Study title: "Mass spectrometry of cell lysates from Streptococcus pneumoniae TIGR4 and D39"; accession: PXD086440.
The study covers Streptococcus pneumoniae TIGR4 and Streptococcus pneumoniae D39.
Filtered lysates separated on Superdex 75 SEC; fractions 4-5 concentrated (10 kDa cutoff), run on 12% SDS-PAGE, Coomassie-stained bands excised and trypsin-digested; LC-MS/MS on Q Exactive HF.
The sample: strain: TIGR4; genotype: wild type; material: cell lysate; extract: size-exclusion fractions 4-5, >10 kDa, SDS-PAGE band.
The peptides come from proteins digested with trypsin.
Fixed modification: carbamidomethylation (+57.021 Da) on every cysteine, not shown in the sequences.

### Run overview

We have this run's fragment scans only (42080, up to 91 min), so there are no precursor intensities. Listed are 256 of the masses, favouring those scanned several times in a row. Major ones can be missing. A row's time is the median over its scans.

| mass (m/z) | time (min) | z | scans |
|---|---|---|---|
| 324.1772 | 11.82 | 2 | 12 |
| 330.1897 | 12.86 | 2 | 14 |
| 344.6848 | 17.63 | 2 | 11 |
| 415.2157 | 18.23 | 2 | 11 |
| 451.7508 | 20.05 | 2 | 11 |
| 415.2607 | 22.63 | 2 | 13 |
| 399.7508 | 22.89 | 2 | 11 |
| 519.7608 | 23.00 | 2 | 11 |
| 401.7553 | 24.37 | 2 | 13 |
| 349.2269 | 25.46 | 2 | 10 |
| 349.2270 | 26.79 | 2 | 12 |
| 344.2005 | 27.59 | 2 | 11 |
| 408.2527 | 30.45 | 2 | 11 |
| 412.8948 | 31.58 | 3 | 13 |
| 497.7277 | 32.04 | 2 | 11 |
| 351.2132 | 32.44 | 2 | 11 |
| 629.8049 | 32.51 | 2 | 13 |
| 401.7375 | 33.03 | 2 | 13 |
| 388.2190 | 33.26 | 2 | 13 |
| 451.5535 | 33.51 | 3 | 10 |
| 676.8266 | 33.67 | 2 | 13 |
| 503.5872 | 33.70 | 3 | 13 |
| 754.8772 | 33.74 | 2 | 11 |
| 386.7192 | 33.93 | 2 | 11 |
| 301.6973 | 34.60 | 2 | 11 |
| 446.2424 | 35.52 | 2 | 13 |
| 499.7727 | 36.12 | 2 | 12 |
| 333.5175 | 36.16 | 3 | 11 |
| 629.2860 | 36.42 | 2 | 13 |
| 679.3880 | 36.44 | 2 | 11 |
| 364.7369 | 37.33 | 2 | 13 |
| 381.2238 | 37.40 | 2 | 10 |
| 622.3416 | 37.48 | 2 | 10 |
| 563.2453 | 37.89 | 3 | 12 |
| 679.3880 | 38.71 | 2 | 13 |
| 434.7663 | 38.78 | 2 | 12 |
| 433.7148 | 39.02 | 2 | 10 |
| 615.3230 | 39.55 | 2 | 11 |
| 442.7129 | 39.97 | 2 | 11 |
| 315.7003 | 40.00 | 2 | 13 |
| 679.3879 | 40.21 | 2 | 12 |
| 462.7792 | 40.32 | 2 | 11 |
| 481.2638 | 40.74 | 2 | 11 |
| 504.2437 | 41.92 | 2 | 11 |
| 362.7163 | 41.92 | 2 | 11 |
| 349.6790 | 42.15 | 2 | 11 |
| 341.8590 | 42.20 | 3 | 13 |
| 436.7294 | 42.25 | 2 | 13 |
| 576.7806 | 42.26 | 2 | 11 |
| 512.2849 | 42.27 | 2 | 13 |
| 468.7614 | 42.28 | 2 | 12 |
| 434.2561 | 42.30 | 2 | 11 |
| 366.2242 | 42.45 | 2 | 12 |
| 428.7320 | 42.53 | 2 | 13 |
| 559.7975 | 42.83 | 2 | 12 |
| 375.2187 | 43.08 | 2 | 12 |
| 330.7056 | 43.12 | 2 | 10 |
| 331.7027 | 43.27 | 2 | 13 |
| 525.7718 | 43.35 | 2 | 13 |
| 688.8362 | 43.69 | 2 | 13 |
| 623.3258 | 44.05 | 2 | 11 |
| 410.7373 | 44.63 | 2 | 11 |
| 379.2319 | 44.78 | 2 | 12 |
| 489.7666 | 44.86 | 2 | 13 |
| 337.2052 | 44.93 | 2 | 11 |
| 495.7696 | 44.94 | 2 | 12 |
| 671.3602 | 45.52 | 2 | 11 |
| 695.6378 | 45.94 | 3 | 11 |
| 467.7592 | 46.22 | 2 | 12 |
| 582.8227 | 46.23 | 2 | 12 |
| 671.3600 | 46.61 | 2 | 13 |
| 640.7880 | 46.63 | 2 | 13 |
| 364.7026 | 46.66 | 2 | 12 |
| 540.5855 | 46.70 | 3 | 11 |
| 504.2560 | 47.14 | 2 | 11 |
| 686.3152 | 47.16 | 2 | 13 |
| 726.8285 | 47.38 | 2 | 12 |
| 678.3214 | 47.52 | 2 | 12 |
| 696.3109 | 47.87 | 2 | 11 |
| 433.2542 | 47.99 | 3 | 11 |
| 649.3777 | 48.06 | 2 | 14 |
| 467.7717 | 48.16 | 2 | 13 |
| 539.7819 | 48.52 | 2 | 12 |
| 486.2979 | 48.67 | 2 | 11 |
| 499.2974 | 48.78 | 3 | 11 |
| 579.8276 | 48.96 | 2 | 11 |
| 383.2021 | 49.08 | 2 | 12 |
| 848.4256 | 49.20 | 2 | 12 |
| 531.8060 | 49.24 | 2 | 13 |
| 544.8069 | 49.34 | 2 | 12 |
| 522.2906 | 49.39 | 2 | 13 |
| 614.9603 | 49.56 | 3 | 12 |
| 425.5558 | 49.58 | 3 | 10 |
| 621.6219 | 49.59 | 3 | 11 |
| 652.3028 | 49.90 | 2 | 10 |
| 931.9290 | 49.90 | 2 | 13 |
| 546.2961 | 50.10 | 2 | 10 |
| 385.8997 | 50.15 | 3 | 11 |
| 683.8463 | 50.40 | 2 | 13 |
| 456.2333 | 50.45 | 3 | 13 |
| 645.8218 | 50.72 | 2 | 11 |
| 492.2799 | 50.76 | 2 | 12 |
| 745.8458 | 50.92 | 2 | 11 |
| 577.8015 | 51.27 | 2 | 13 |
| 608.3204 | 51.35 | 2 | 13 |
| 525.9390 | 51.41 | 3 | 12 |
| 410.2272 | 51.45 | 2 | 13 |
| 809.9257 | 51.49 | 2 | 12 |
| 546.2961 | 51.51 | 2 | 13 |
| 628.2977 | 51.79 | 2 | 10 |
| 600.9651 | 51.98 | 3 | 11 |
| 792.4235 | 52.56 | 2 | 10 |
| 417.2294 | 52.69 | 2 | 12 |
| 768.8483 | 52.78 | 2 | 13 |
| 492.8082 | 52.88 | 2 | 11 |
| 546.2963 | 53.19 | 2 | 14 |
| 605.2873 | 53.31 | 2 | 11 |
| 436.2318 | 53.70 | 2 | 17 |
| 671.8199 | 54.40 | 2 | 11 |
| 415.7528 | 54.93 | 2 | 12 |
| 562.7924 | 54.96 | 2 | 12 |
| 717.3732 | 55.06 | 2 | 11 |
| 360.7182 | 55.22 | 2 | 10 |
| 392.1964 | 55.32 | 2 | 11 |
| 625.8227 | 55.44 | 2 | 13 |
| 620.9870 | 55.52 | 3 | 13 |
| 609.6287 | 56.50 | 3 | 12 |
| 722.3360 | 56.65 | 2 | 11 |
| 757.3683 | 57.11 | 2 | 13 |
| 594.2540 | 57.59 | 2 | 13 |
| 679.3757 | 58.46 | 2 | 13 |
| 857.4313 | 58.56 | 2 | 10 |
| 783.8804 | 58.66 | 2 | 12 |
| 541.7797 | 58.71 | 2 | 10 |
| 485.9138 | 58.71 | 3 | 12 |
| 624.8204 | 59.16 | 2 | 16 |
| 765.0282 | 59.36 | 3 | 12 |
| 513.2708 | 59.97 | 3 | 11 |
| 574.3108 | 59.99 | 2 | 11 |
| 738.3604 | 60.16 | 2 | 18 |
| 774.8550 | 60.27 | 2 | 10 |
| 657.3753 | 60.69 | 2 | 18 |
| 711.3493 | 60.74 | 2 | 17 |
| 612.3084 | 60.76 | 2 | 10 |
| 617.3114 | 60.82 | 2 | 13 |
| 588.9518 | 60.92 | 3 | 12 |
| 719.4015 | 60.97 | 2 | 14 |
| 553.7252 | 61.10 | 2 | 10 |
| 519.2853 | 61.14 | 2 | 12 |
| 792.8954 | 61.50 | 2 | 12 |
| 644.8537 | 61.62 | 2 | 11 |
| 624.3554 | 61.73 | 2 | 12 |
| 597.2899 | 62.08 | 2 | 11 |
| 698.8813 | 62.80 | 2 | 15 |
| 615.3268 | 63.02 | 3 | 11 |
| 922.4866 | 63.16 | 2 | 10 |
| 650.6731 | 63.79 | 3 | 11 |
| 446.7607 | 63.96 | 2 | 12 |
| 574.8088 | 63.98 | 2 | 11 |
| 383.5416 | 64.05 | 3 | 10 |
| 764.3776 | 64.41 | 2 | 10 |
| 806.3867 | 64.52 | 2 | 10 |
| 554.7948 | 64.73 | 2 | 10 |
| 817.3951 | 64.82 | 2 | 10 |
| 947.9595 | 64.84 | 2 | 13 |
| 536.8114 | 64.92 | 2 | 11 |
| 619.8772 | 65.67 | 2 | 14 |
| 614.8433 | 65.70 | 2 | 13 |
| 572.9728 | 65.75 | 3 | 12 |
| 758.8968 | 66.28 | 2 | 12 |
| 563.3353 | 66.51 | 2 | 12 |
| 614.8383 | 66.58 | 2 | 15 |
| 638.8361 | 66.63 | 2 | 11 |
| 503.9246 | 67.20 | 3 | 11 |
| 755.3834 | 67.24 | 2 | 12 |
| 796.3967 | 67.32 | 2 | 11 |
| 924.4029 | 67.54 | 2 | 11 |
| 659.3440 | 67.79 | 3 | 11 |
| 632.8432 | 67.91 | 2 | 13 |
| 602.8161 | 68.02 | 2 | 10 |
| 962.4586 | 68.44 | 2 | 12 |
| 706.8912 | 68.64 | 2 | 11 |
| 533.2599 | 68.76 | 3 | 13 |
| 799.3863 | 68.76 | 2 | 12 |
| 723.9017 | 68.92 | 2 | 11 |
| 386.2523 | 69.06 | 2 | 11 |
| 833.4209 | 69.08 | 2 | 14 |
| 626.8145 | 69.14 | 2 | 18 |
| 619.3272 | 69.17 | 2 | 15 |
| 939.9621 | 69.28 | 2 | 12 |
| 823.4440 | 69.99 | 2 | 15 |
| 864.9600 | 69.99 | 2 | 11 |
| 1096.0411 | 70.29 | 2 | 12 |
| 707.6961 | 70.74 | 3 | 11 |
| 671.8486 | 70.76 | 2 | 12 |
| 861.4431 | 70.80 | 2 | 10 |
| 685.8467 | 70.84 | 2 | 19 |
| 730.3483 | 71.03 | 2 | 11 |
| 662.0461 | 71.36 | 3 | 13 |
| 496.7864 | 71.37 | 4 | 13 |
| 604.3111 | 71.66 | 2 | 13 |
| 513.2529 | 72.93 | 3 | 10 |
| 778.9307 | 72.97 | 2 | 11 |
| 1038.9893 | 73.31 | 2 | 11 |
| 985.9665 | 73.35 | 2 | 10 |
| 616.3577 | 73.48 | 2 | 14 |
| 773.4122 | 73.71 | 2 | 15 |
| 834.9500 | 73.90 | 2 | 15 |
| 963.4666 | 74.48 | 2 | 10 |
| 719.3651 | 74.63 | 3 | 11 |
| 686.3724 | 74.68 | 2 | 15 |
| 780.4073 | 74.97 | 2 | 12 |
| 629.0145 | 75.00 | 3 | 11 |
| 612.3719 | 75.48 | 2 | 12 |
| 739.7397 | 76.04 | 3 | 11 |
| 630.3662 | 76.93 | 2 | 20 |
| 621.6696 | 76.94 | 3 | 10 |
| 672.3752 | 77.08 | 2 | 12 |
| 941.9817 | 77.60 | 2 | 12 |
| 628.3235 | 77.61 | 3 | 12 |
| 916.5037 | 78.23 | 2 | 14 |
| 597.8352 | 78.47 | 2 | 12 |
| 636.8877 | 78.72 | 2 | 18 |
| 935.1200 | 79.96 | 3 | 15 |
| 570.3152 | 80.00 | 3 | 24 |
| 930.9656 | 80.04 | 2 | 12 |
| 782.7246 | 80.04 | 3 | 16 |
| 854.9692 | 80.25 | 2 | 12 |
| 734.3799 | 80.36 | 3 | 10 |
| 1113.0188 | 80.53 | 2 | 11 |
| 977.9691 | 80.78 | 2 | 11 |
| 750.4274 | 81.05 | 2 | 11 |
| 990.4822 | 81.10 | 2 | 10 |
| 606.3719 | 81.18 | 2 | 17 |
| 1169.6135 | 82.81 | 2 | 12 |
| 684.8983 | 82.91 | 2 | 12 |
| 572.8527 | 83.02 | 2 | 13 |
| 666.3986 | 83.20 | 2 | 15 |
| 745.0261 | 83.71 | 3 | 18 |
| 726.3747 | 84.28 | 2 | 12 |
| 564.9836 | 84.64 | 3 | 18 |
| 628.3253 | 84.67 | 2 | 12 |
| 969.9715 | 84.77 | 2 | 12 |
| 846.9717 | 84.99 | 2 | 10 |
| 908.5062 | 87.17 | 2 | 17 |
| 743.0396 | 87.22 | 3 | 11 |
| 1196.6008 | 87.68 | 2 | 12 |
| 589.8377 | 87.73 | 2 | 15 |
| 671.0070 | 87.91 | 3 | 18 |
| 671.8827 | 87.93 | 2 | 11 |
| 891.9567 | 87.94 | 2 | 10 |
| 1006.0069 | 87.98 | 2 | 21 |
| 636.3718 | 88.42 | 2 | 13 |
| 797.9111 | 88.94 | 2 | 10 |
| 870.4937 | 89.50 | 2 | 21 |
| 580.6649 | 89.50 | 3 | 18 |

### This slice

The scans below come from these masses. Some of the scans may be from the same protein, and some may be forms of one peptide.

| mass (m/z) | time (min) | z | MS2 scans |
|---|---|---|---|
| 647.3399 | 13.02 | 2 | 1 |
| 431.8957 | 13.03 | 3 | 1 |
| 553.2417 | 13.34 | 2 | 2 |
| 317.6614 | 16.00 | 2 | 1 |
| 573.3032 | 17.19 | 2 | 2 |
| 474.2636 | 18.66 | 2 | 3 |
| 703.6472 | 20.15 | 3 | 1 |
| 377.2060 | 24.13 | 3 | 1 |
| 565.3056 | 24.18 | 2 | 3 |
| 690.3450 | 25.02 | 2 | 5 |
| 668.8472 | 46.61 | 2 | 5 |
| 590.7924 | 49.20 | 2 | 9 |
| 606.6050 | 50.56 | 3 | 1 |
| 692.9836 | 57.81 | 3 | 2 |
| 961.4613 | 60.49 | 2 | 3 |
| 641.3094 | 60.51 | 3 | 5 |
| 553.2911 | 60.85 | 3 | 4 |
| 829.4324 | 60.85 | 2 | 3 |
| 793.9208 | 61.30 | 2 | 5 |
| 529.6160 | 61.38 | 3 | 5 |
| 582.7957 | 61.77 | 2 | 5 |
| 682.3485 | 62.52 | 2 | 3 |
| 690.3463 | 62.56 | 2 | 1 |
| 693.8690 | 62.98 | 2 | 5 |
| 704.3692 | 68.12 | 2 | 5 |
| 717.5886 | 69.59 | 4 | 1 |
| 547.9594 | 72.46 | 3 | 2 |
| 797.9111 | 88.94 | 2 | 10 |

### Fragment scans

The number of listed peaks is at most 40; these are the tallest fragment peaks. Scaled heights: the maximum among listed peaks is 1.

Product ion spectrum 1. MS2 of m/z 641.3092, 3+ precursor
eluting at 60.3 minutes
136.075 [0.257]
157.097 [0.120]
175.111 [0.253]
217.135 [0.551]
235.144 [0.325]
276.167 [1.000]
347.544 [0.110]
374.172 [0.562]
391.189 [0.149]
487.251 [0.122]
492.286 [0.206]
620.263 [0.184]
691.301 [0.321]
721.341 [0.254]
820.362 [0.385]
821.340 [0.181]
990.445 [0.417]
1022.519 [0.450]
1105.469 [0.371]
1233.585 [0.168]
Assignment: TTPFEIKDGIEANDDTR
Assignment confidence: 0.90
Other possibilities: none
From: Aspartate--tRNA ligase (aspS, Q97ND6)
What each peak is:
276.167	y2
374.172	y3-17
391.189	y3
487.251	internal PFEI
620.263	y5
691.301	y6
990.445	y9
1105.469	y10
1233.585	y11

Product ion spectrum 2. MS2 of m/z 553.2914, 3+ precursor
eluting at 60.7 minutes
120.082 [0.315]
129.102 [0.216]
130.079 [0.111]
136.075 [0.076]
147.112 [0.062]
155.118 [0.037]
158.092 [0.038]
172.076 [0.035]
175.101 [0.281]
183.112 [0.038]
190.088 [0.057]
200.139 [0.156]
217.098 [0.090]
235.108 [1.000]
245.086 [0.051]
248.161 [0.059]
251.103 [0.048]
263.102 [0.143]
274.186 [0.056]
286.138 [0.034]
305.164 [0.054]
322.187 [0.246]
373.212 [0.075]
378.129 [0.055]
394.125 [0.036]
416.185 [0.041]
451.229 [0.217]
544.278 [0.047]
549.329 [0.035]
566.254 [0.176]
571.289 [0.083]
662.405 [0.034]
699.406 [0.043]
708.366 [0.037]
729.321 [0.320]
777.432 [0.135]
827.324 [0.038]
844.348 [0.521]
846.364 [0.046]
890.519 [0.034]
Assignment: DREGIM[Oxidation]QLVINPEK
Assignment confidence: 0.90
Other possibilities: none
From: Aspartate--tRNA ligase (aspS, Q97ND6)
What each peak is:
129.102	y1-18
147.112	y1
373.212	y3
571.289	b5
699.406	y6
846.364	b7
Likely co-fragmented peptide: DFDYDEFR [z=2] - b2 263.102, y2 322.187, b3 378.129, y3 451.229, y5 729.321, y6 844.348

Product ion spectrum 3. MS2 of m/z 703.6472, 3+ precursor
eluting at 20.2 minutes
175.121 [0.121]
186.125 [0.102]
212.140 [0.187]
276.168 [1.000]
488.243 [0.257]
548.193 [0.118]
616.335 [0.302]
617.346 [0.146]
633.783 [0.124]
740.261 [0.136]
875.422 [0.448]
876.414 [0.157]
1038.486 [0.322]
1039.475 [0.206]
Assignment: M[Oxidation]KYDDAM[Oxidation]ALYGSDKPDTR
Assignment confidence: 0.90
Other possibilities: none
From: Aspartate--tRNA ligase (aspS, Q97ND6)
What each peak is:
175.121	y1
212.140	b2-64
276.168	y2
488.243	y4
616.335	y5
875.422	y8
1038.486	y9

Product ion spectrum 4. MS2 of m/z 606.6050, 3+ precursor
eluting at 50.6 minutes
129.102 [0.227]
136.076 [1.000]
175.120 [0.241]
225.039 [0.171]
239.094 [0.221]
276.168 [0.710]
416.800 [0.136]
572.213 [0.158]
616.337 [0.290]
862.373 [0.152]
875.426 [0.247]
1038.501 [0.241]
Compared with scan 3, the neutral mass is about 291.13 Da lighter. Recurring here: that scan's y1, y2, y8 and y9.
Assignment: YDDAMALYGSDKPDTR
Assignment confidence: 0.90
Other possibilities: none
From: Aspartate--tRNA ligase (aspS, Q97ND6)
What each peak is:
136.076	imm(Y)
175.120	y1
276.168	y2
875.426	y8
1038.501	y9

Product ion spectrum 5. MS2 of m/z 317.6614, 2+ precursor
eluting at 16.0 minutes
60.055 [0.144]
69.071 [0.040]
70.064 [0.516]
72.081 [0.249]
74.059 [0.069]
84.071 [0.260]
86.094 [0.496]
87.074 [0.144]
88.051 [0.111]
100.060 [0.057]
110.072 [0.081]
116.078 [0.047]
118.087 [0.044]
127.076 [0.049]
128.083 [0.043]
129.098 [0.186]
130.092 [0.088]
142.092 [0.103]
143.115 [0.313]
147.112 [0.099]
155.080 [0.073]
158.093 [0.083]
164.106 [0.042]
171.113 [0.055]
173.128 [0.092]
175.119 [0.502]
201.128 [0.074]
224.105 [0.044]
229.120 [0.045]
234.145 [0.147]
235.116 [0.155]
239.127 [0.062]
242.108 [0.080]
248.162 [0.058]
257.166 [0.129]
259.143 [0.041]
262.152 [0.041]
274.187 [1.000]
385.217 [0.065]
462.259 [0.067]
Assignment: none found

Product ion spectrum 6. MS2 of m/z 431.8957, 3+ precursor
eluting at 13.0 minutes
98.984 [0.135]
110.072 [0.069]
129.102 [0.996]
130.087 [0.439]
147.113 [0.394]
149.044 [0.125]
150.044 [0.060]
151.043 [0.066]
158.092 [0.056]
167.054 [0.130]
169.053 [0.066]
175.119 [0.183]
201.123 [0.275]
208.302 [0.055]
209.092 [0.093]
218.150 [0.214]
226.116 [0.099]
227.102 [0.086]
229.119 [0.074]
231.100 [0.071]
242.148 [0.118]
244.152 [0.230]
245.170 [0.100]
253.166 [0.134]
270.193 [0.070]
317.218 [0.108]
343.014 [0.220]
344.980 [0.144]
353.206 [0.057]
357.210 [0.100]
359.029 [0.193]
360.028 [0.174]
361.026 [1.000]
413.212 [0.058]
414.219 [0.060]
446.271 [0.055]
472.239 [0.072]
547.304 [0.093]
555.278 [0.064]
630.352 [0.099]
Assignment: KDIDKM[Oxidation]TEVAK
Assignment confidence: 0.99
Other possibilities: none
From: Aspartate--tRNA ligase (aspS, Q97ND6)
What each peak is:
129.102	y1-18
130.087	y1-17
147.113	y1
201.123	y2-17
218.150	y2
226.116	b2-18
227.102	b2-17
317.218	y3
357.210	b3
472.239	b4
547.304	y5

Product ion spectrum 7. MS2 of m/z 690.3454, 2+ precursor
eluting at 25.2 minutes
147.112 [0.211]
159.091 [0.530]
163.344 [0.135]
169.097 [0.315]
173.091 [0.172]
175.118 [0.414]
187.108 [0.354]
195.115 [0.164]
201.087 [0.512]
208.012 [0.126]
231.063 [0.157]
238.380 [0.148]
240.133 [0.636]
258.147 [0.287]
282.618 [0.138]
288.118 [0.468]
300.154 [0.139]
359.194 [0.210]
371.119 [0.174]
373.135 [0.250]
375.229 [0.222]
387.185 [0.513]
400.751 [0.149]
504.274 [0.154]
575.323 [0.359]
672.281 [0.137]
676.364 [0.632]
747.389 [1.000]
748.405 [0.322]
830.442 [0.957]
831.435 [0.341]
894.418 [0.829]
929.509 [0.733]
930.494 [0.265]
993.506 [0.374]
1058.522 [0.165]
Assignment: VSAEVM[Oxidation]ATAESLR
Assignment confidence: 0.99
Other possibilities: none
From: Aspartate--tRNA ligase (aspS, Q97ND6)
What each peak is:
169.097	b2-18
173.091	internal AT
175.118	y1
187.108	b2
201.087	internal AE
240.133	b3-18
258.147	b3
288.118	internal SAE
300.154	internal AEV
359.194	a4
375.229	y3
387.185	b4
504.274	y4
575.323	y5
676.364	y6
747.389	y7
894.418	y8
993.506	y9

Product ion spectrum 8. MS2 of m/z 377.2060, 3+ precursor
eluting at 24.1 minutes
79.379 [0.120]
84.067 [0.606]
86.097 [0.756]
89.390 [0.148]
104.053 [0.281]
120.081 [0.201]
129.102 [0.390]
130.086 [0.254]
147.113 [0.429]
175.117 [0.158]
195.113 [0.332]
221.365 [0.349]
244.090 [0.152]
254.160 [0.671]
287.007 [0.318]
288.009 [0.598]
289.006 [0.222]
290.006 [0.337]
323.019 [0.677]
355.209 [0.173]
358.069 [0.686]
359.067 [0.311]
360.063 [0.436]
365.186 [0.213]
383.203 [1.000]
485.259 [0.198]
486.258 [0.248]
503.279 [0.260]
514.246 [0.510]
Assignment: RPEMLENLK
Assignment confidence: 0.99
Other possibilities: none
From: Aspartate--tRNA ligase (aspS, Q97ND6)
What each peak is:
86.097	imm(L/I)
104.053	imm(M)
129.102	y1-18
130.086	y1-17
147.113	y1
244.090	internal EN
254.160	b2
355.209	a3
365.186	b3-18
383.203	b3
486.258	y4-17
503.279	y4
514.246	b4

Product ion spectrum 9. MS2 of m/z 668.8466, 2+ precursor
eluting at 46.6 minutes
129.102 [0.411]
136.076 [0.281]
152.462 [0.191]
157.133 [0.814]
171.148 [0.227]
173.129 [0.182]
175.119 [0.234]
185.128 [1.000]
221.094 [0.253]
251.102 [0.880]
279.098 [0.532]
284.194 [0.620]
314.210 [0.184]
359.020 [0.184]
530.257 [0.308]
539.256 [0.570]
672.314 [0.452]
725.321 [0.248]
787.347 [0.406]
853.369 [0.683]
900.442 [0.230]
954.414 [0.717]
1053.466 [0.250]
Assignment: AIVVTGAADNYSR
Assignment confidence: 0.99
Other possibilities: none
From: Aspartate--tRNA ligase (aspS, Q97ND6)
What each peak is:
136.076	imm(Y)
157.133	a2
175.119	y1
185.128	b2
251.102	internal YS
284.194	b3
539.256	y4
725.321	y6
853.369	y8
954.414	y9

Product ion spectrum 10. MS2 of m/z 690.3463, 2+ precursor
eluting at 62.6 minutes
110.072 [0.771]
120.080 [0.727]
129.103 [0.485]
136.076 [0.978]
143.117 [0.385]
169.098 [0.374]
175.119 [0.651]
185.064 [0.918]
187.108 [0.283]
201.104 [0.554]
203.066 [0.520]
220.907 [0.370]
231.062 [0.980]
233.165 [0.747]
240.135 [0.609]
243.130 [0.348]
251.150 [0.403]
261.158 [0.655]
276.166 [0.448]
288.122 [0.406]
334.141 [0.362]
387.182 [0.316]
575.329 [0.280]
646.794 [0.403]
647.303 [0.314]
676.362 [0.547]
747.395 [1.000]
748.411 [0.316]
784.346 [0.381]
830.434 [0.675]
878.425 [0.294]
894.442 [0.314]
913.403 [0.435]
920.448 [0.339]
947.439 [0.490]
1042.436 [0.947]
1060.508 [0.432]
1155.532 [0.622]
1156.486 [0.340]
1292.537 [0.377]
The same precursor as scan 7, but 37 min later. Shared peaks include that scan's b2, b4, y1, y6 and y7.
Assignment: VSAEVM[Oxidation]ATAESLR
Assignment confidence: 0.99
Other possibilities: none
From: Aspartate--tRNA ligase (aspS, Q97ND6)
What each peak is:
169.098	b2-18
175.119	y1
187.108	b2
240.135	b3-18
387.182	b4
676.362	y6
747.395	y7
830.434	y8-64
894.442	y8

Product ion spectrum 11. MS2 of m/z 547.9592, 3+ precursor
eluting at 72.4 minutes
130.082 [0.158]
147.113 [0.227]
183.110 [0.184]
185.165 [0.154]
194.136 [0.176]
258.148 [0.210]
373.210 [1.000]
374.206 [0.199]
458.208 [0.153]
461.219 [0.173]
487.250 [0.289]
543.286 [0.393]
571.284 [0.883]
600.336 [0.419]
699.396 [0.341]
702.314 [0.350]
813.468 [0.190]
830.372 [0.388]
Relative to scan 2, this peptide measures about 16.00 Da lighter. The peaks in common include that scan's b5, y1, y3 and y6. Shifted by that mass: scan 2's b7 to 830.372.
Assignment: DREGIMQLVINPEK
Assignment confidence: 0.99
Other possibilities: none
From: Aspartate--tRNA ligase (aspS, Q97ND6)
What each peak is:
147.113	y1
258.148	y2-18
373.210	y3
458.208	b4
487.250	y4
543.286	a5
571.284	b5
600.336	y5
699.396	y6
702.314	b6
830.372	b7

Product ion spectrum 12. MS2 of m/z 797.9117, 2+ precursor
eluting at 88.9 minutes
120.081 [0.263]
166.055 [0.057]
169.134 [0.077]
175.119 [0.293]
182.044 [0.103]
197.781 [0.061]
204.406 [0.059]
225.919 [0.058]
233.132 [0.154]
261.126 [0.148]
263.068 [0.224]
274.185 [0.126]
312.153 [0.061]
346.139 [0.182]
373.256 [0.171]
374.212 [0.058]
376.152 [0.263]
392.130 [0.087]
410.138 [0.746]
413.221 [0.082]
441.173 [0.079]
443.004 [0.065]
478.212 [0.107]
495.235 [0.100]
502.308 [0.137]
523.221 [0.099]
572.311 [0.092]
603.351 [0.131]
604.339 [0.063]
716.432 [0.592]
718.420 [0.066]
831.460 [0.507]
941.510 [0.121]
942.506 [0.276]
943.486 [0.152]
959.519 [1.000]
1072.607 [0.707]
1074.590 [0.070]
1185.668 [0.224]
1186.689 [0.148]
Assignment: FDM[Oxidation]LLQDLTEVVR
Assignment confidence: 0.99
Other possibilities: none
From: Aspartate--tRNA ligase (aspS, Q97ND6)
What each peak is:
120.081	imm(F)
175.119	y1
233.132	internal M[Oxidation]L-28
261.126	internal M[Oxidation]L
263.068	internal DM[Oxidation]
274.185	y2
346.139	b3-64
373.256	y3
374.212	internal M[Oxidation]LL
376.152	internal DM[Oxidation]L
392.130	b3-18
410.138	b3
502.308	y4
523.221	b4
572.311	b5-64
603.351	y5
716.432	y6
831.460	y7
941.510	y8-18
942.506	y8-17
959.519	y8
1072.607	y9
1185.668	y10

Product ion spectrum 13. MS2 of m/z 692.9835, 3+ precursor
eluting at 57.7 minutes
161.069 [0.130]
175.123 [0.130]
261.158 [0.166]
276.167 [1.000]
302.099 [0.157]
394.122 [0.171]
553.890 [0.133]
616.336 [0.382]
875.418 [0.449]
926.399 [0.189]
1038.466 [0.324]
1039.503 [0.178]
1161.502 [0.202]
Compared with scan 3, this peptide measures about 31.99 Da lighter. The peaks in common include scan 3's y2, y5, y8 and y9.
Assignment: MKYDDAMALYGSDKPDTR
Assignment confidence: 0.60
Other possibilities: another sequence or form (0.40)
From: Aspartate--tRNA ligase (aspS, Q97ND6), if the peptide is right
What each peak is:
276.167	y2
302.099	internal DDA
394.122	internal YDD
616.336	y5
875.418	y8
1038.466	y9

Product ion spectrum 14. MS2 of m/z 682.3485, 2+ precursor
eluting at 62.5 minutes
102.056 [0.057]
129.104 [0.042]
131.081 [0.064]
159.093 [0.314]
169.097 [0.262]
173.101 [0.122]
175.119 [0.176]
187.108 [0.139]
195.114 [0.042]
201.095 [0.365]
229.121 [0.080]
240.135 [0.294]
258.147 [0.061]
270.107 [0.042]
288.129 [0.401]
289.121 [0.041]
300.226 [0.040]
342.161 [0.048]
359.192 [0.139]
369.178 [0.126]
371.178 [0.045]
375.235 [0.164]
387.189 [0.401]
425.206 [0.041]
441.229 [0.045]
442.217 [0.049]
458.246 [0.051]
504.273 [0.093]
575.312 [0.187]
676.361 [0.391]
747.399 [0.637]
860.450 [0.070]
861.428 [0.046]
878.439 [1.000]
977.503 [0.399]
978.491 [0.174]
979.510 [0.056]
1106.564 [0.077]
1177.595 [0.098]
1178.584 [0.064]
Relative to scan 7, the neutral mass is about 15.99 Da lighter. Shared peaks include that scan's b3, b4, y1, y3, y4, y5, y6 and y7. Moved by the same mass: that scan's y8 to 878.439, y9 to 977.503.
Assignment: VSAEVMATAESLR
Assignment confidence: 0.99
Other possibilities: none
From: Aspartate--tRNA ligase (aspS, Q97ND6)
What each peak is:
102.056	imm(E)
169.097	b2-18
175.119	y1
187.108	b2
229.121	internal EV
240.135	b3-18
258.147	b3
359.192	a4
369.178	b4-18
375.235	y3
387.189	b4
504.273	y4
575.312	y5
676.361	y6
747.399	y7
861.428	y8-17
878.439	y8
977.503	y9
1106.564	y10
1177.595	y11

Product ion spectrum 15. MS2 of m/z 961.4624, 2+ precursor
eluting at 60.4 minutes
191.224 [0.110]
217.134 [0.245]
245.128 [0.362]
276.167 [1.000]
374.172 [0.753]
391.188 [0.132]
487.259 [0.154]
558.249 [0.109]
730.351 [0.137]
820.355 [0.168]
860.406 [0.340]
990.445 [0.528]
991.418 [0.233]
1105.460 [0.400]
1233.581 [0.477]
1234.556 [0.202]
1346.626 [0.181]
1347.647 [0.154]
The same neutral mass as scan 1, in a different charge state and at about the same time. Recurring here: that scan's y2, y3, y9, y10 and y11.
Assignment: TTPFEIKDGIEANDDTR
Assignment confidence: 0.90
Other possibilities: none
From: Aspartate--tRNA ligase (aspS, Q97ND6)
What each peak is:
217.134	internal PF-28
245.128	internal PF
276.167	y2
374.172	y3-17
391.188	y3
558.249	b5-18
820.355	y7
860.406	y15^2
990.445	y9
1105.460	y10
1233.581	y11

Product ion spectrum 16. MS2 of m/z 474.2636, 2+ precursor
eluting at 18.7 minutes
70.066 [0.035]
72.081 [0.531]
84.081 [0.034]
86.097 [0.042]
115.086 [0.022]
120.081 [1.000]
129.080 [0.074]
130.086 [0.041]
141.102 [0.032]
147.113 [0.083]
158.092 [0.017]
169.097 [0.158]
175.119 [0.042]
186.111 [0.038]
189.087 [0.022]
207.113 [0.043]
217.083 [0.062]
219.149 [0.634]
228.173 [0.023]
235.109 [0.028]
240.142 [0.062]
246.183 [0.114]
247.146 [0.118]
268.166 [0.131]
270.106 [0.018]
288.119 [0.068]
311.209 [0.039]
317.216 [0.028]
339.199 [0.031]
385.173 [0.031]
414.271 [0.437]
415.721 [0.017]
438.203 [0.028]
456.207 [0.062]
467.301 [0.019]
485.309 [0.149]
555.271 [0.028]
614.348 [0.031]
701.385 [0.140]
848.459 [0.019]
Assignment: VFSEAPAVK
Assignment confidence: 0.99
Other possibilities: none
From: Aspartate--tRNA ligase (aspS, Q97ND6)
What each peak is:
70.066	imm(P)
72.081	imm(V)
84.081	imm(K-17)
120.081	imm(F)
130.086	y1-17
141.102	internal AP-28
147.113	y1
169.097	internal AP
189.087	internal SE-28
207.113	internal FS-28
217.083	internal SE
219.149	a2
228.173	y2-18
235.109	internal FS
246.183	y2
247.146	b2
268.166	internal PAV
288.119	internal SEA
317.216	y3
385.173	internal SEAP
414.271	y4
415.721	y8-18^2
485.309	y5
614.348	y6
701.385	y7
848.459	y8

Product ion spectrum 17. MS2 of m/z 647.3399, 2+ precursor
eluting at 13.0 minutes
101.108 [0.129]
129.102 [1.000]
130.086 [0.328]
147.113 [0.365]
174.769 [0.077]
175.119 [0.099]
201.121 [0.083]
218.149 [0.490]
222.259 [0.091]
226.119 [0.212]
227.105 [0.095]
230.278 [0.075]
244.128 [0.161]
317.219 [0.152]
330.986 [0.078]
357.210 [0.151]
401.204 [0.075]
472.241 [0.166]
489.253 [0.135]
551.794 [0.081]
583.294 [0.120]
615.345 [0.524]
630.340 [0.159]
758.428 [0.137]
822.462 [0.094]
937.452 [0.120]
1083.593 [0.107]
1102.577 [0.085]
Same neutral mass as scan 6, at another charge and at about the same time. Shared peaks include scan 6's b3, b4, y1, y2 and y3.
Assignment: KDIDKM[Oxidation]TEVAK
Assignment confidence: 0.99
Other possibilities: none
From: Aspartate--tRNA ligase (aspS, Q97ND6)
What each peak is:
101.108	a1
129.102	y1-18
130.086	y1-17
147.113	y1
201.121	y2-17
218.149	y2
226.119	b2-18
227.105	b2-17
244.128	b2
317.219	y3
357.210	b3
401.204	internal TEVA
472.241	b4
583.294	y10^2
630.340	y6-64
937.452	y8

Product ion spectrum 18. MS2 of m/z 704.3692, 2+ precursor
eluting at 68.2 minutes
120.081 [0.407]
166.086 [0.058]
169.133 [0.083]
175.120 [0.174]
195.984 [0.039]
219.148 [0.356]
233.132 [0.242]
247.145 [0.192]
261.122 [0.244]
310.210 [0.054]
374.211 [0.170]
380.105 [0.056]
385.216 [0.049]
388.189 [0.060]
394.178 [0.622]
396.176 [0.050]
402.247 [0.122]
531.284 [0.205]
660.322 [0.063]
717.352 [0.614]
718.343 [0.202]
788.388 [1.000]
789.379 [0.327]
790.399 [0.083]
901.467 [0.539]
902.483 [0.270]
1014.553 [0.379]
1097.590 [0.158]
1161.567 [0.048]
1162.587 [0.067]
Assignment: FVM[Oxidation]LLAGEENIR
Assignment confidence: 0.99
Other possibilities: none
From: Aspartate--tRNA ligase (aspS, Q97ND6)
What each peak is:
120.081	imm(F)
175.120	y1
219.148	a2
247.145	b2
374.211	internal M[Oxidation]LL
385.216	y3-17
394.178	b3
402.247	y3
531.284	y4
660.322	y5
717.352	y6
788.388	y7
901.467	y8
1014.553	y9
1097.590	y10-64

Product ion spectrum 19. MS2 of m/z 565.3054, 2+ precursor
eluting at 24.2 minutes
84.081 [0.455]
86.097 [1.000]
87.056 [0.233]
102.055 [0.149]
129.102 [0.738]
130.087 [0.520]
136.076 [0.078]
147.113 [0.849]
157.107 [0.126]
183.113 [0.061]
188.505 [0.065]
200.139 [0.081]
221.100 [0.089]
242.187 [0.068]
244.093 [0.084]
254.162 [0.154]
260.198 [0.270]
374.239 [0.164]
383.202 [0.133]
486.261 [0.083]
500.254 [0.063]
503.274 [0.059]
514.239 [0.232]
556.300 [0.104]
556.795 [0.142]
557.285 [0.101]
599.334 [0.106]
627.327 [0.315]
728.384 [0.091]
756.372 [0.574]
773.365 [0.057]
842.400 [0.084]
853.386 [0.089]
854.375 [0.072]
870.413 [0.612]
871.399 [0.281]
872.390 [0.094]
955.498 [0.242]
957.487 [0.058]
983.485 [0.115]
Same neutral mass as scan 8, at another charge and at about the same time. Recurring here: scan 8's b2, b3, b4, y1 and y4.
Assignment: RPEMLENLK
Assignment confidence: 0.99
Other possibilities: none
From: Aspartate--tRNA ligase (aspS, Q97ND6)
What each peak is:
84.081	imm(K-17)
86.097	imm(L/I)
87.056	imm(N)
102.055	imm(E)
129.102	y1-18
130.087	y1-17
147.113	y1
242.187	y2-18
244.093	internal EN
254.162	b2
260.198	y2
374.239	y3
383.202	b3
486.261	y4-17
503.274	y4
514.239	b4
556.300	p-18^2
556.795	p-17^2
599.334	y5-17
627.327	b5
756.372	b6
853.386	b7-17
870.413	b7
955.498	y8-18
983.485	b8

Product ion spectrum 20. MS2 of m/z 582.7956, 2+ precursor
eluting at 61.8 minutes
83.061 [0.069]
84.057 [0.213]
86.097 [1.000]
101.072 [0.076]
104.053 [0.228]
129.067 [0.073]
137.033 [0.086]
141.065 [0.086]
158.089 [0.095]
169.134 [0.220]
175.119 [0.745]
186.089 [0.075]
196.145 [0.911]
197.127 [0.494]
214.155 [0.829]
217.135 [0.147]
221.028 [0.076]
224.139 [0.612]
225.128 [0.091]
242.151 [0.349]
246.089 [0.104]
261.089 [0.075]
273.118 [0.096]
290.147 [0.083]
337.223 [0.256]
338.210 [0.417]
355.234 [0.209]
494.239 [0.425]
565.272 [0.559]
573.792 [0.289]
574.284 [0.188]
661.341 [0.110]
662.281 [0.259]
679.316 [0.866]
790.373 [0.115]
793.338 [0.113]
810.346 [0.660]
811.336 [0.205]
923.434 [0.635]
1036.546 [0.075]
Assignment: QLLMNAGFDR
Assignment confidence: 0.99
Other possibilities: none
From: Aspartate--tRNA ligase (aspS, Q97ND6)
What each peak is:
86.097	imm(L/I)
101.072	a1
104.053	imm(M)
129.067	internal AG
158.089	y1-17
175.119	y1
214.155	a2
224.139	b2-18
225.128	b2-17
242.151	b2
246.089	internal MN
273.118	y2-17
290.147	y2
337.223	b3-18
338.210	b3-17
355.234	b3
494.239	y4
565.272	y5
573.792	p-18^2
574.284	p-17^2
662.281	y6-17
679.316	y6
793.338	y7-17
810.346	y7
923.434	y8

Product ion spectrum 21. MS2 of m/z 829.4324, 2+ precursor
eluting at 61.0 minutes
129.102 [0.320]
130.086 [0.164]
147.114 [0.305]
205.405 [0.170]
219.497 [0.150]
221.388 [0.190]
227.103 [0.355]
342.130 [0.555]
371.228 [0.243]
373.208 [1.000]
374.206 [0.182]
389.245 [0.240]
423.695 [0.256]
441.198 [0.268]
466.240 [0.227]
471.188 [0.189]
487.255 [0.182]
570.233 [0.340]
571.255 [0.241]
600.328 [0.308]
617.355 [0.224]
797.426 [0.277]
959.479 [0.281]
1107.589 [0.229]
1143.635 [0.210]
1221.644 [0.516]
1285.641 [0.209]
Compared with scan 11, this peptide measures about 15.99 Da heavier. Recurring here: scan 11's y1, y3, y4 and y5.
Assignment: DREGIM[Oxidation]QLVINPEK
Assignment confidence: 0.90
Other possibilities: none
From: Aspartate--tRNA ligase (aspS, Q97ND6)
What each peak is:
129.102	y1-18
130.086	y1-17
147.114	y1
373.208	y3
423.695	b7^2
487.255	y4
600.328	y5
959.479	b8
1285.641	b11

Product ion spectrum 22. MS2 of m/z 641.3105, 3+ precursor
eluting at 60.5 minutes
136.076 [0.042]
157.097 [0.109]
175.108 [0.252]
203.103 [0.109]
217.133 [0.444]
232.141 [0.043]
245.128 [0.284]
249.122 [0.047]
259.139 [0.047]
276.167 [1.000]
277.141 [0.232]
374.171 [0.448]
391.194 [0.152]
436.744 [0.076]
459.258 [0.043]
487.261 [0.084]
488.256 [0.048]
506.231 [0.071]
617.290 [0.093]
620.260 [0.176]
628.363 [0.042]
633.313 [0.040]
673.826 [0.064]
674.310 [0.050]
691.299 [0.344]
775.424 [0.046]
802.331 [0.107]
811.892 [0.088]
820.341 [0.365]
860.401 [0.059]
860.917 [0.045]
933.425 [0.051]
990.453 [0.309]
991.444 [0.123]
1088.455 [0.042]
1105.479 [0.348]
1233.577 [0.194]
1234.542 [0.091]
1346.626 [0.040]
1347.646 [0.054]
The same neutral mass as scan 15, at another charge and at about the same time. The peaks in common include scan 15's y2, y3, y7, y9, y10, y11 and y15^2.
Assignment: TTPFEIKDGIEANDDTR
Assignment confidence: 0.99
Other possibilities: none
From: Aspartate--tRNA ligase (aspS, Q97ND6)
What each peak is:
175.108	a2
203.103	b2
217.133	internal PF-28
245.128	internal PF
259.139	y2-17
276.167	y2
374.171	y3-17
391.194	y3
506.231	y4
617.290	y11^2
620.260	y5
673.826	y12^2
691.299	y6
802.331	y7-18
811.892	y14^2
820.341	y7
860.401	y15^2
933.425	y8
990.453	y9
1088.455	y10-17
1105.479	y10
1233.577	y11

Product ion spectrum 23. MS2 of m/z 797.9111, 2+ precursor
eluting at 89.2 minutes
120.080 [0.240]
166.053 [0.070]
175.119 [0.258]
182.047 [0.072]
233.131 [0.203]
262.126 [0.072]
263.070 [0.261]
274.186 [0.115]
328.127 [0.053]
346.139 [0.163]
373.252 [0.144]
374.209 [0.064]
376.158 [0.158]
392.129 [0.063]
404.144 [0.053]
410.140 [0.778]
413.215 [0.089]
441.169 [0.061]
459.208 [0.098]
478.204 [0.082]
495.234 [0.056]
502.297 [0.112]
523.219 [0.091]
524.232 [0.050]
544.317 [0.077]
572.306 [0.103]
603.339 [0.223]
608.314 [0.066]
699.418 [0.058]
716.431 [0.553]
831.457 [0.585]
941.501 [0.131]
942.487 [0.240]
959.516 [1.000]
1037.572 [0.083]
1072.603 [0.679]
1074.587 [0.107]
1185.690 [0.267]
The same precursor as scan 12 and at about the same time. Recurring here: scan 12's y3, y4, y5, y6, y7, y8, y9 and y10.
Assignment: FDM[Oxidation]LLQDLTEVVR
Assignment confidence: 0.99
Other possibilities: none
From: Aspartate--tRNA ligase (aspS, Q97ND6)
What each peak is:
120.080	imm(F)
175.119	y1
263.070	internal DM[Oxidation]
274.186	y2
346.139	b3-64
373.252	y3
374.209	internal M[Oxidation]LL
392.129	b3-18
410.140	b3
459.208	internal DLTE
502.297	y4
523.219	b4
572.306	b5-64
603.339	y5
716.431	y6
831.457	y7
941.501	y8-18
942.487	y8-17
959.516	y8
1072.603	y9
1185.690	y10

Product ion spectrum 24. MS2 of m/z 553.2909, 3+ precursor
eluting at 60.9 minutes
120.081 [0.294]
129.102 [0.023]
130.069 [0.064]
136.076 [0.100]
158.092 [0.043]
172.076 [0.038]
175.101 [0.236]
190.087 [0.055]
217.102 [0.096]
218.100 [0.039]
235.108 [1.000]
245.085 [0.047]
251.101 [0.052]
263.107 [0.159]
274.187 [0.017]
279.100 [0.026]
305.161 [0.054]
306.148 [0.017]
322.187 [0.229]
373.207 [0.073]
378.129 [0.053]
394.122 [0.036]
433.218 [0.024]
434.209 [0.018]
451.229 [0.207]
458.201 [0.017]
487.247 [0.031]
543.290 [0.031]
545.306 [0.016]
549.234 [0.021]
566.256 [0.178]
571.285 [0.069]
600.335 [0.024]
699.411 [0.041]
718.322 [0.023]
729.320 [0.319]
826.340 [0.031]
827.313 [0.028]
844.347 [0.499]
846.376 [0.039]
Same neutral mass as scan 21, in a different charge state and at about the same time. Shared peaks include scan 21's y3, y4 and y5.
Assignment: DREGIM[Oxidation]QLVINPEK
Assignment confidence: 0.90
Other possibilities: none
From: Aspartate--tRNA ligase (aspS, Q97ND6)
What each peak is:
129.102	y1-18
130.069	y2-17^2
373.207	y3
458.201	b4
487.247	y4
543.290	a5
571.285	b5
600.335	y5
699.411	y6
718.322	b6
846.376	b7
Likely co-fragmented peptide: DFDYDEFR [z=2] - y2 322.187, b3 378.129, y3 451.229, y4 566.256, y5 729.320, y6 844.347

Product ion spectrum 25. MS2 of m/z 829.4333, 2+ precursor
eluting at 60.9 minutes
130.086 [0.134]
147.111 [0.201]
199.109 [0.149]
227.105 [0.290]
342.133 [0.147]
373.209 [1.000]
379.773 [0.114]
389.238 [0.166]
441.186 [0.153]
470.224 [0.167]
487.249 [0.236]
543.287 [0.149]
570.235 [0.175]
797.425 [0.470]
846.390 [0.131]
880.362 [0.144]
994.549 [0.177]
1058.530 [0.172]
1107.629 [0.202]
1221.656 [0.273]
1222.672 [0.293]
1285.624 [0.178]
The same neutral mass as scan 24, in a different charge state and at about the same time. The peaks in common include scan 24's b7, y3 and y4.
Assignment: DREGIM[Oxidation]QLVINPEK
Assignment confidence: 0.90
Other possibilities: none
From: Aspartate--tRNA ligase (aspS, Q97ND6)
What each peak is:
130.086	y1-17
147.111	y1
373.209	y3
470.224	y4-17
487.249	y4
846.390	b7
1058.530	b9
1221.656	b11-64

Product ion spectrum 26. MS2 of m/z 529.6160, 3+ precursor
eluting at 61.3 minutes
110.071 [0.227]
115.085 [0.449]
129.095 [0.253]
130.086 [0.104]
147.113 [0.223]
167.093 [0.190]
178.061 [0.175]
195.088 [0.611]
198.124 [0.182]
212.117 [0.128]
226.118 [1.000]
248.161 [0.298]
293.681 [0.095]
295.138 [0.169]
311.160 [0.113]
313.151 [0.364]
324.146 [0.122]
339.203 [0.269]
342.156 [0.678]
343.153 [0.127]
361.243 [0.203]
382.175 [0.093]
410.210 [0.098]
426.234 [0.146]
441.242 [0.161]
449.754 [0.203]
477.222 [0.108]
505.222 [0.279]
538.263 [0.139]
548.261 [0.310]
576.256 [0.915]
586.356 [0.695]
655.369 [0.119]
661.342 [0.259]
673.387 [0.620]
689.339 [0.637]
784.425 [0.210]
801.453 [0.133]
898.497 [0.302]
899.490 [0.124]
Assignment: GHFYALPQSPQITK
Assignment confidence: 0.99
Other possibilities: none
From: Aspartate--tRNA ligase (aspS, Q97ND6)
What each peak is:
110.071	imm(H)
130.086	y1-17
147.113	y1
167.093	a2
195.088	b2
198.124	internal PQ-28
226.118	internal PQ
248.161	y2
293.681	y5^2
295.138	internal PQS-18
313.151	internal PQS
324.146	b3-18
339.203	internal LPQ
342.156	b3
361.243	y3
382.175	internal FYA
426.234	internal LPQS
441.242	y8-17^2
449.754	y8^2
477.222	a4
505.222	b4
538.263	internal PQSPQ
548.261	a5
576.256	b5
586.356	y5
661.342	b12-18^2
673.387	y6
689.339	b6
784.425	y7-17
801.453	y7
898.497	y8

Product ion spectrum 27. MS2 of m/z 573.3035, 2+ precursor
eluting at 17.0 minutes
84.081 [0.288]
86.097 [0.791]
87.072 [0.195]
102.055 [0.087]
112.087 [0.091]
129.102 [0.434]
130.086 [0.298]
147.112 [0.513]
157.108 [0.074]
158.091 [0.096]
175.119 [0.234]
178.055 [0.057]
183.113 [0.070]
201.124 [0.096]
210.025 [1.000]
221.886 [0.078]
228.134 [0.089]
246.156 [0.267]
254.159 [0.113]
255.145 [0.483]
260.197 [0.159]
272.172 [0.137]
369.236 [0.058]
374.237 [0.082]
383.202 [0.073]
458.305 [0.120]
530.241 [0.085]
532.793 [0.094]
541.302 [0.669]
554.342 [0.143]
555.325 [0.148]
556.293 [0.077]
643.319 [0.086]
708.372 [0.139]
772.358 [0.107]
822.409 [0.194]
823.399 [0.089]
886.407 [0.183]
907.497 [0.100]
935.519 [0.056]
Compared with scan 19, this peptide measures about 16.00 Da heavier. Recurring here: that scan's b2, b3, y1, y2 and y3. Shifted by that mass: scan 19's b4 to 530.241, b5 to 643.319, b6 to 772.358, b7 to 886.407.
Assignment: RPEM[Oxidation]LENLK
Assignment confidence: 0.99
Other possibilities: none
From: Aspartate--tRNA ligase (aspS, Q97ND6)
What each peak is:
84.081	imm(K-17)
86.097	imm(L/I)
102.055	imm(E)
112.087	imm(R-17)
129.102	y1-18
130.086	y1-17
147.112	y1
254.159	b2
260.197	y2
374.237	y3
383.202	b3
530.241	b4
541.302	p-64^2
643.319	b5
772.358	b6
822.409	b7-64
886.407	b7

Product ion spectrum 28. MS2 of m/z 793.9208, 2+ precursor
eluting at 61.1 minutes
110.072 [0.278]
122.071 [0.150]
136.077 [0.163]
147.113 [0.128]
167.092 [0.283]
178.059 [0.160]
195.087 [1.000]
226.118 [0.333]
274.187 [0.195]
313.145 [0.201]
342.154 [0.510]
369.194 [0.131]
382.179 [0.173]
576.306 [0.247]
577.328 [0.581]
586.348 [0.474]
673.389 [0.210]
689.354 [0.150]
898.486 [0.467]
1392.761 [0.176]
Same neutral mass as scan 26, at another charge and at about the same time. Shared peaks include that scan's b2, b3, b6, y1, y5, y6 and y8.
Assignment: GHFYALPQSPQITK
Assignment confidence: 0.90
Other possibilities: none
From: Aspartate--tRNA ligase (aspS, Q97ND6)
What each peak is:
110.072	imm(H)
136.077	imm(Y)
147.113	y1
167.092	a2
195.087	b2
226.118	internal PQ
342.154	b3
586.348	y5
673.389	y6
689.354	b6
898.486	y8
1392.761	y12

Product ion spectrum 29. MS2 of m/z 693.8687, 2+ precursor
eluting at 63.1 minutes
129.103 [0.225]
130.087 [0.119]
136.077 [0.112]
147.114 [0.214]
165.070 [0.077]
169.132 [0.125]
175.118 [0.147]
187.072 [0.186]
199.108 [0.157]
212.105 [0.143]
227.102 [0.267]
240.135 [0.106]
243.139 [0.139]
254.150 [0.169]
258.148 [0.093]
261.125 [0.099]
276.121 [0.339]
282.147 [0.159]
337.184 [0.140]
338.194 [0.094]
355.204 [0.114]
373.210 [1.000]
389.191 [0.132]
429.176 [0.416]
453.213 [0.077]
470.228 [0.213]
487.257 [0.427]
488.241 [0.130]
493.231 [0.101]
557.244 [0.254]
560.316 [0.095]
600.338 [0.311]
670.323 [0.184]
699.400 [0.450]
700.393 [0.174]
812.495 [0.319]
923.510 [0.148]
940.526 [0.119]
Relative to scan 21, this peptide measures about 271.13 Da lighter. The peaks in common include that scan's y1, y3, y4 and y5.
Assignment: EGIM[Oxidation]QLVINPEK
Assignment confidence: 0.99
Other possibilities: none
From: Aspartate--tRNA ligase (aspS, Q97ND6)
What each peak is:
129.103	y1-18
130.087	y1-17
147.114	y1
187.072	b2
199.108	internal PE-28
212.105	internal NP
227.102	internal PE
258.148	y2-18
282.147	b3-18
355.204	y3-18
373.210	y3
429.176	b4-18
470.228	y4-17
487.257	y4
557.244	b5-18
600.338	y5
670.323	b6-18
699.400	y6
812.495	y7
923.510	y8-17

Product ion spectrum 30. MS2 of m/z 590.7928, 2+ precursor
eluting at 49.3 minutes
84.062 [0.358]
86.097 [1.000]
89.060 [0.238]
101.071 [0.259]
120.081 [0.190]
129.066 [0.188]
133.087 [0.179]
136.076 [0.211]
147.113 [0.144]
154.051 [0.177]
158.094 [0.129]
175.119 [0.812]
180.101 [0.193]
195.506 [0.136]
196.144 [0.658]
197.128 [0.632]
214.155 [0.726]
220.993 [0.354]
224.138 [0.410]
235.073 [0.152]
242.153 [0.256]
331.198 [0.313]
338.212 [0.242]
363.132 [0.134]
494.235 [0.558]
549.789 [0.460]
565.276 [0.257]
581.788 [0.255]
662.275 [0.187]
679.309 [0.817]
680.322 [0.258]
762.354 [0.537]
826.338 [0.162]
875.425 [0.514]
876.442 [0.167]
Relative to scan 20, this peptide measures about 15.99 Da heavier. Recurring here: that scan's b2, y1, y4, y5 and y6. Moved by the same mass: scan 20's y7 to 826.338.
Assignment: QLLM[Oxidation]NAGFDR
Assignment confidence: 0.99
Other possibilities: none
From: Aspartate--tRNA ligase (aspS, Q97ND6)
What each peak is:
86.097	imm(L/I)
101.071	a1
120.081	imm(F)
129.066	internal AG
158.094	y1-17
175.119	y1
214.155	a2
224.138	b2-18
242.153	b2
338.212	b3-17
494.235	y4
565.276	y5
581.788	p-18^2
679.309	y6
762.354	y7-64
826.338	y7

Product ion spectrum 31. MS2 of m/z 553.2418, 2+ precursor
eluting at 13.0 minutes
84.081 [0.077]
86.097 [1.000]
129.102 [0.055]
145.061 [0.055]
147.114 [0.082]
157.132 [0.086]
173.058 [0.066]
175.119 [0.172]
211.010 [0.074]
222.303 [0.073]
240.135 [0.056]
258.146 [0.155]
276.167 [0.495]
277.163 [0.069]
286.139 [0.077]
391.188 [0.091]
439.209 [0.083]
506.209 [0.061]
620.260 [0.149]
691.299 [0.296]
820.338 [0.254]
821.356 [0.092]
Against scan 1, this peptide measures about 816.44 Da lighter. The peaks in common include that scan's y2, y3, y5 and y6.
Assignment: DGIEANDDTR
Assignment confidence: 0.99
Other possibilities: none
From: Aspartate--tRNA ligase (aspS, Q97ND6)
What each peak is:
86.097	imm(L/I)
145.061	a2
173.058	b2
175.119	y1
258.146	a3
276.167	y2
286.139	b3
391.188	y3
620.260	y5
691.299	y6
820.338	y7

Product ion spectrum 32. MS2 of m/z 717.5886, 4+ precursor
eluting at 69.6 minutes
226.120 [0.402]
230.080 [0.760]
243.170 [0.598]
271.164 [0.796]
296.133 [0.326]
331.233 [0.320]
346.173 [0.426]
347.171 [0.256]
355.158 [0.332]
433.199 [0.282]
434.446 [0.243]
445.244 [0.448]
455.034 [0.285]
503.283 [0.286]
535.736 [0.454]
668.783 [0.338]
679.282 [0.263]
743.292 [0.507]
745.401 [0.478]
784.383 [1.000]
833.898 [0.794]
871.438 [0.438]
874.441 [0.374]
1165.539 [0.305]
Assignment: YM[Oxidation]SAHHPFTLPQEETAHELEGDLAK
Assignment confidence: 0.90
Other possibilities: none
From: Aspartate--tRNA ligase (aspS, Q97ND6)
What each peak is:
296.133	internal SAH
331.233	y3
346.173	internal PFT
355.158	internal PQE
503.283	y5
535.736	b9-18^2
743.292	b6
745.401	y7
833.898	y15^2
874.441	y8

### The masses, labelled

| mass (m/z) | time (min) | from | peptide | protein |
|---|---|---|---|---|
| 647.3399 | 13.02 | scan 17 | KDIDKM[Oxidation]TEVAK | aspS |
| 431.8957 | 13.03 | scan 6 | KDIDKM[Oxidation]TEVAK | aspS |
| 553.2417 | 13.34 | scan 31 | DGIEANDDTR | aspS |
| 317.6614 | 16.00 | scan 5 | unlabelled | - |
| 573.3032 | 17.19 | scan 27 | RPEM[Oxidation]LENLK | aspS |
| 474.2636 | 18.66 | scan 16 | VFSEAPAVK | aspS |
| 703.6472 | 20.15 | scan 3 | M[Oxidation]KYDDAM[Oxidation]ALYGSDKPDTR | aspS |
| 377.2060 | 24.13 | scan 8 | RPEMLENLK | aspS |
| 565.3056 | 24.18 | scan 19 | RPEMLENLK | aspS |
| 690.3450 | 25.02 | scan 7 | VSAEVM[Oxidation]ATAESLR | aspS |
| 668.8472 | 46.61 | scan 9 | AIVVTGAADNYSR | aspS |
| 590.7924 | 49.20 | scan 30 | QLLM[Oxidation]NAGFDR | aspS |
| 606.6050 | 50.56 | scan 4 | YDDAMALYGSDKPDTR | aspS |
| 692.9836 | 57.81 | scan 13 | MKYDDAMALYGSDKPDTR (uncertain) | aspS, if the peptide is right |
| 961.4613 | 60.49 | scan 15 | TTPFEIKDGIEANDDTR | aspS |
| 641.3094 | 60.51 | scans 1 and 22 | TTPFEIKDGIEANDDTR | aspS |
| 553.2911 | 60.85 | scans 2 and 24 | DREGIM[Oxidation]QLVINPEK | aspS |
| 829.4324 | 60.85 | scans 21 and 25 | DREGIM[Oxidation]QLVINPEK | aspS |
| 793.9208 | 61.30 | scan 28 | GHFYALPQSPQITK | aspS |
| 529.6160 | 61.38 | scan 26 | GHFYALPQSPQITK | aspS |
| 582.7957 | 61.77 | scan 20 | QLLMNAGFDR | aspS |
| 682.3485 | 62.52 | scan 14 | VSAEVMATAESLR | aspS |
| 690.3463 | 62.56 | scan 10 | VSAEVM[Oxidation]ATAESLR | aspS |
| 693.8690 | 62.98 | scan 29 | EGIM[Oxidation]QLVINPEK | aspS |
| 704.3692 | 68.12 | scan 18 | FVM[Oxidation]LLAGEENIR | aspS |
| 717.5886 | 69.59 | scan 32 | YM[Oxidation]SAHHPFTLPQEETAHELEGDLAK | aspS |
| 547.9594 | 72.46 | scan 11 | DREGIMQLVINPEK | aspS |
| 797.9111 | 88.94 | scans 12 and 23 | FDM[Oxidation]LLQDLTEVVR | aspS |

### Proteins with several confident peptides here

- Scans 1, 2, 3, 4, 6, 7, 8, 9, 10, 11, 12, 14, 15, 16, 17, 18, 19, 20, 21, 22, 23, 24, 25, 26, 27, 28, 29, 30, 31 and 32: 16 peptides of Aspartate--tRNA ligase (aspS, Q97ND6). These scans cover residues 41-67, 108-124, 134-142, 188-211, 274-304, 310-342, 439-463 and 533-544 of its 587 residues. Scan 13 may belong here too.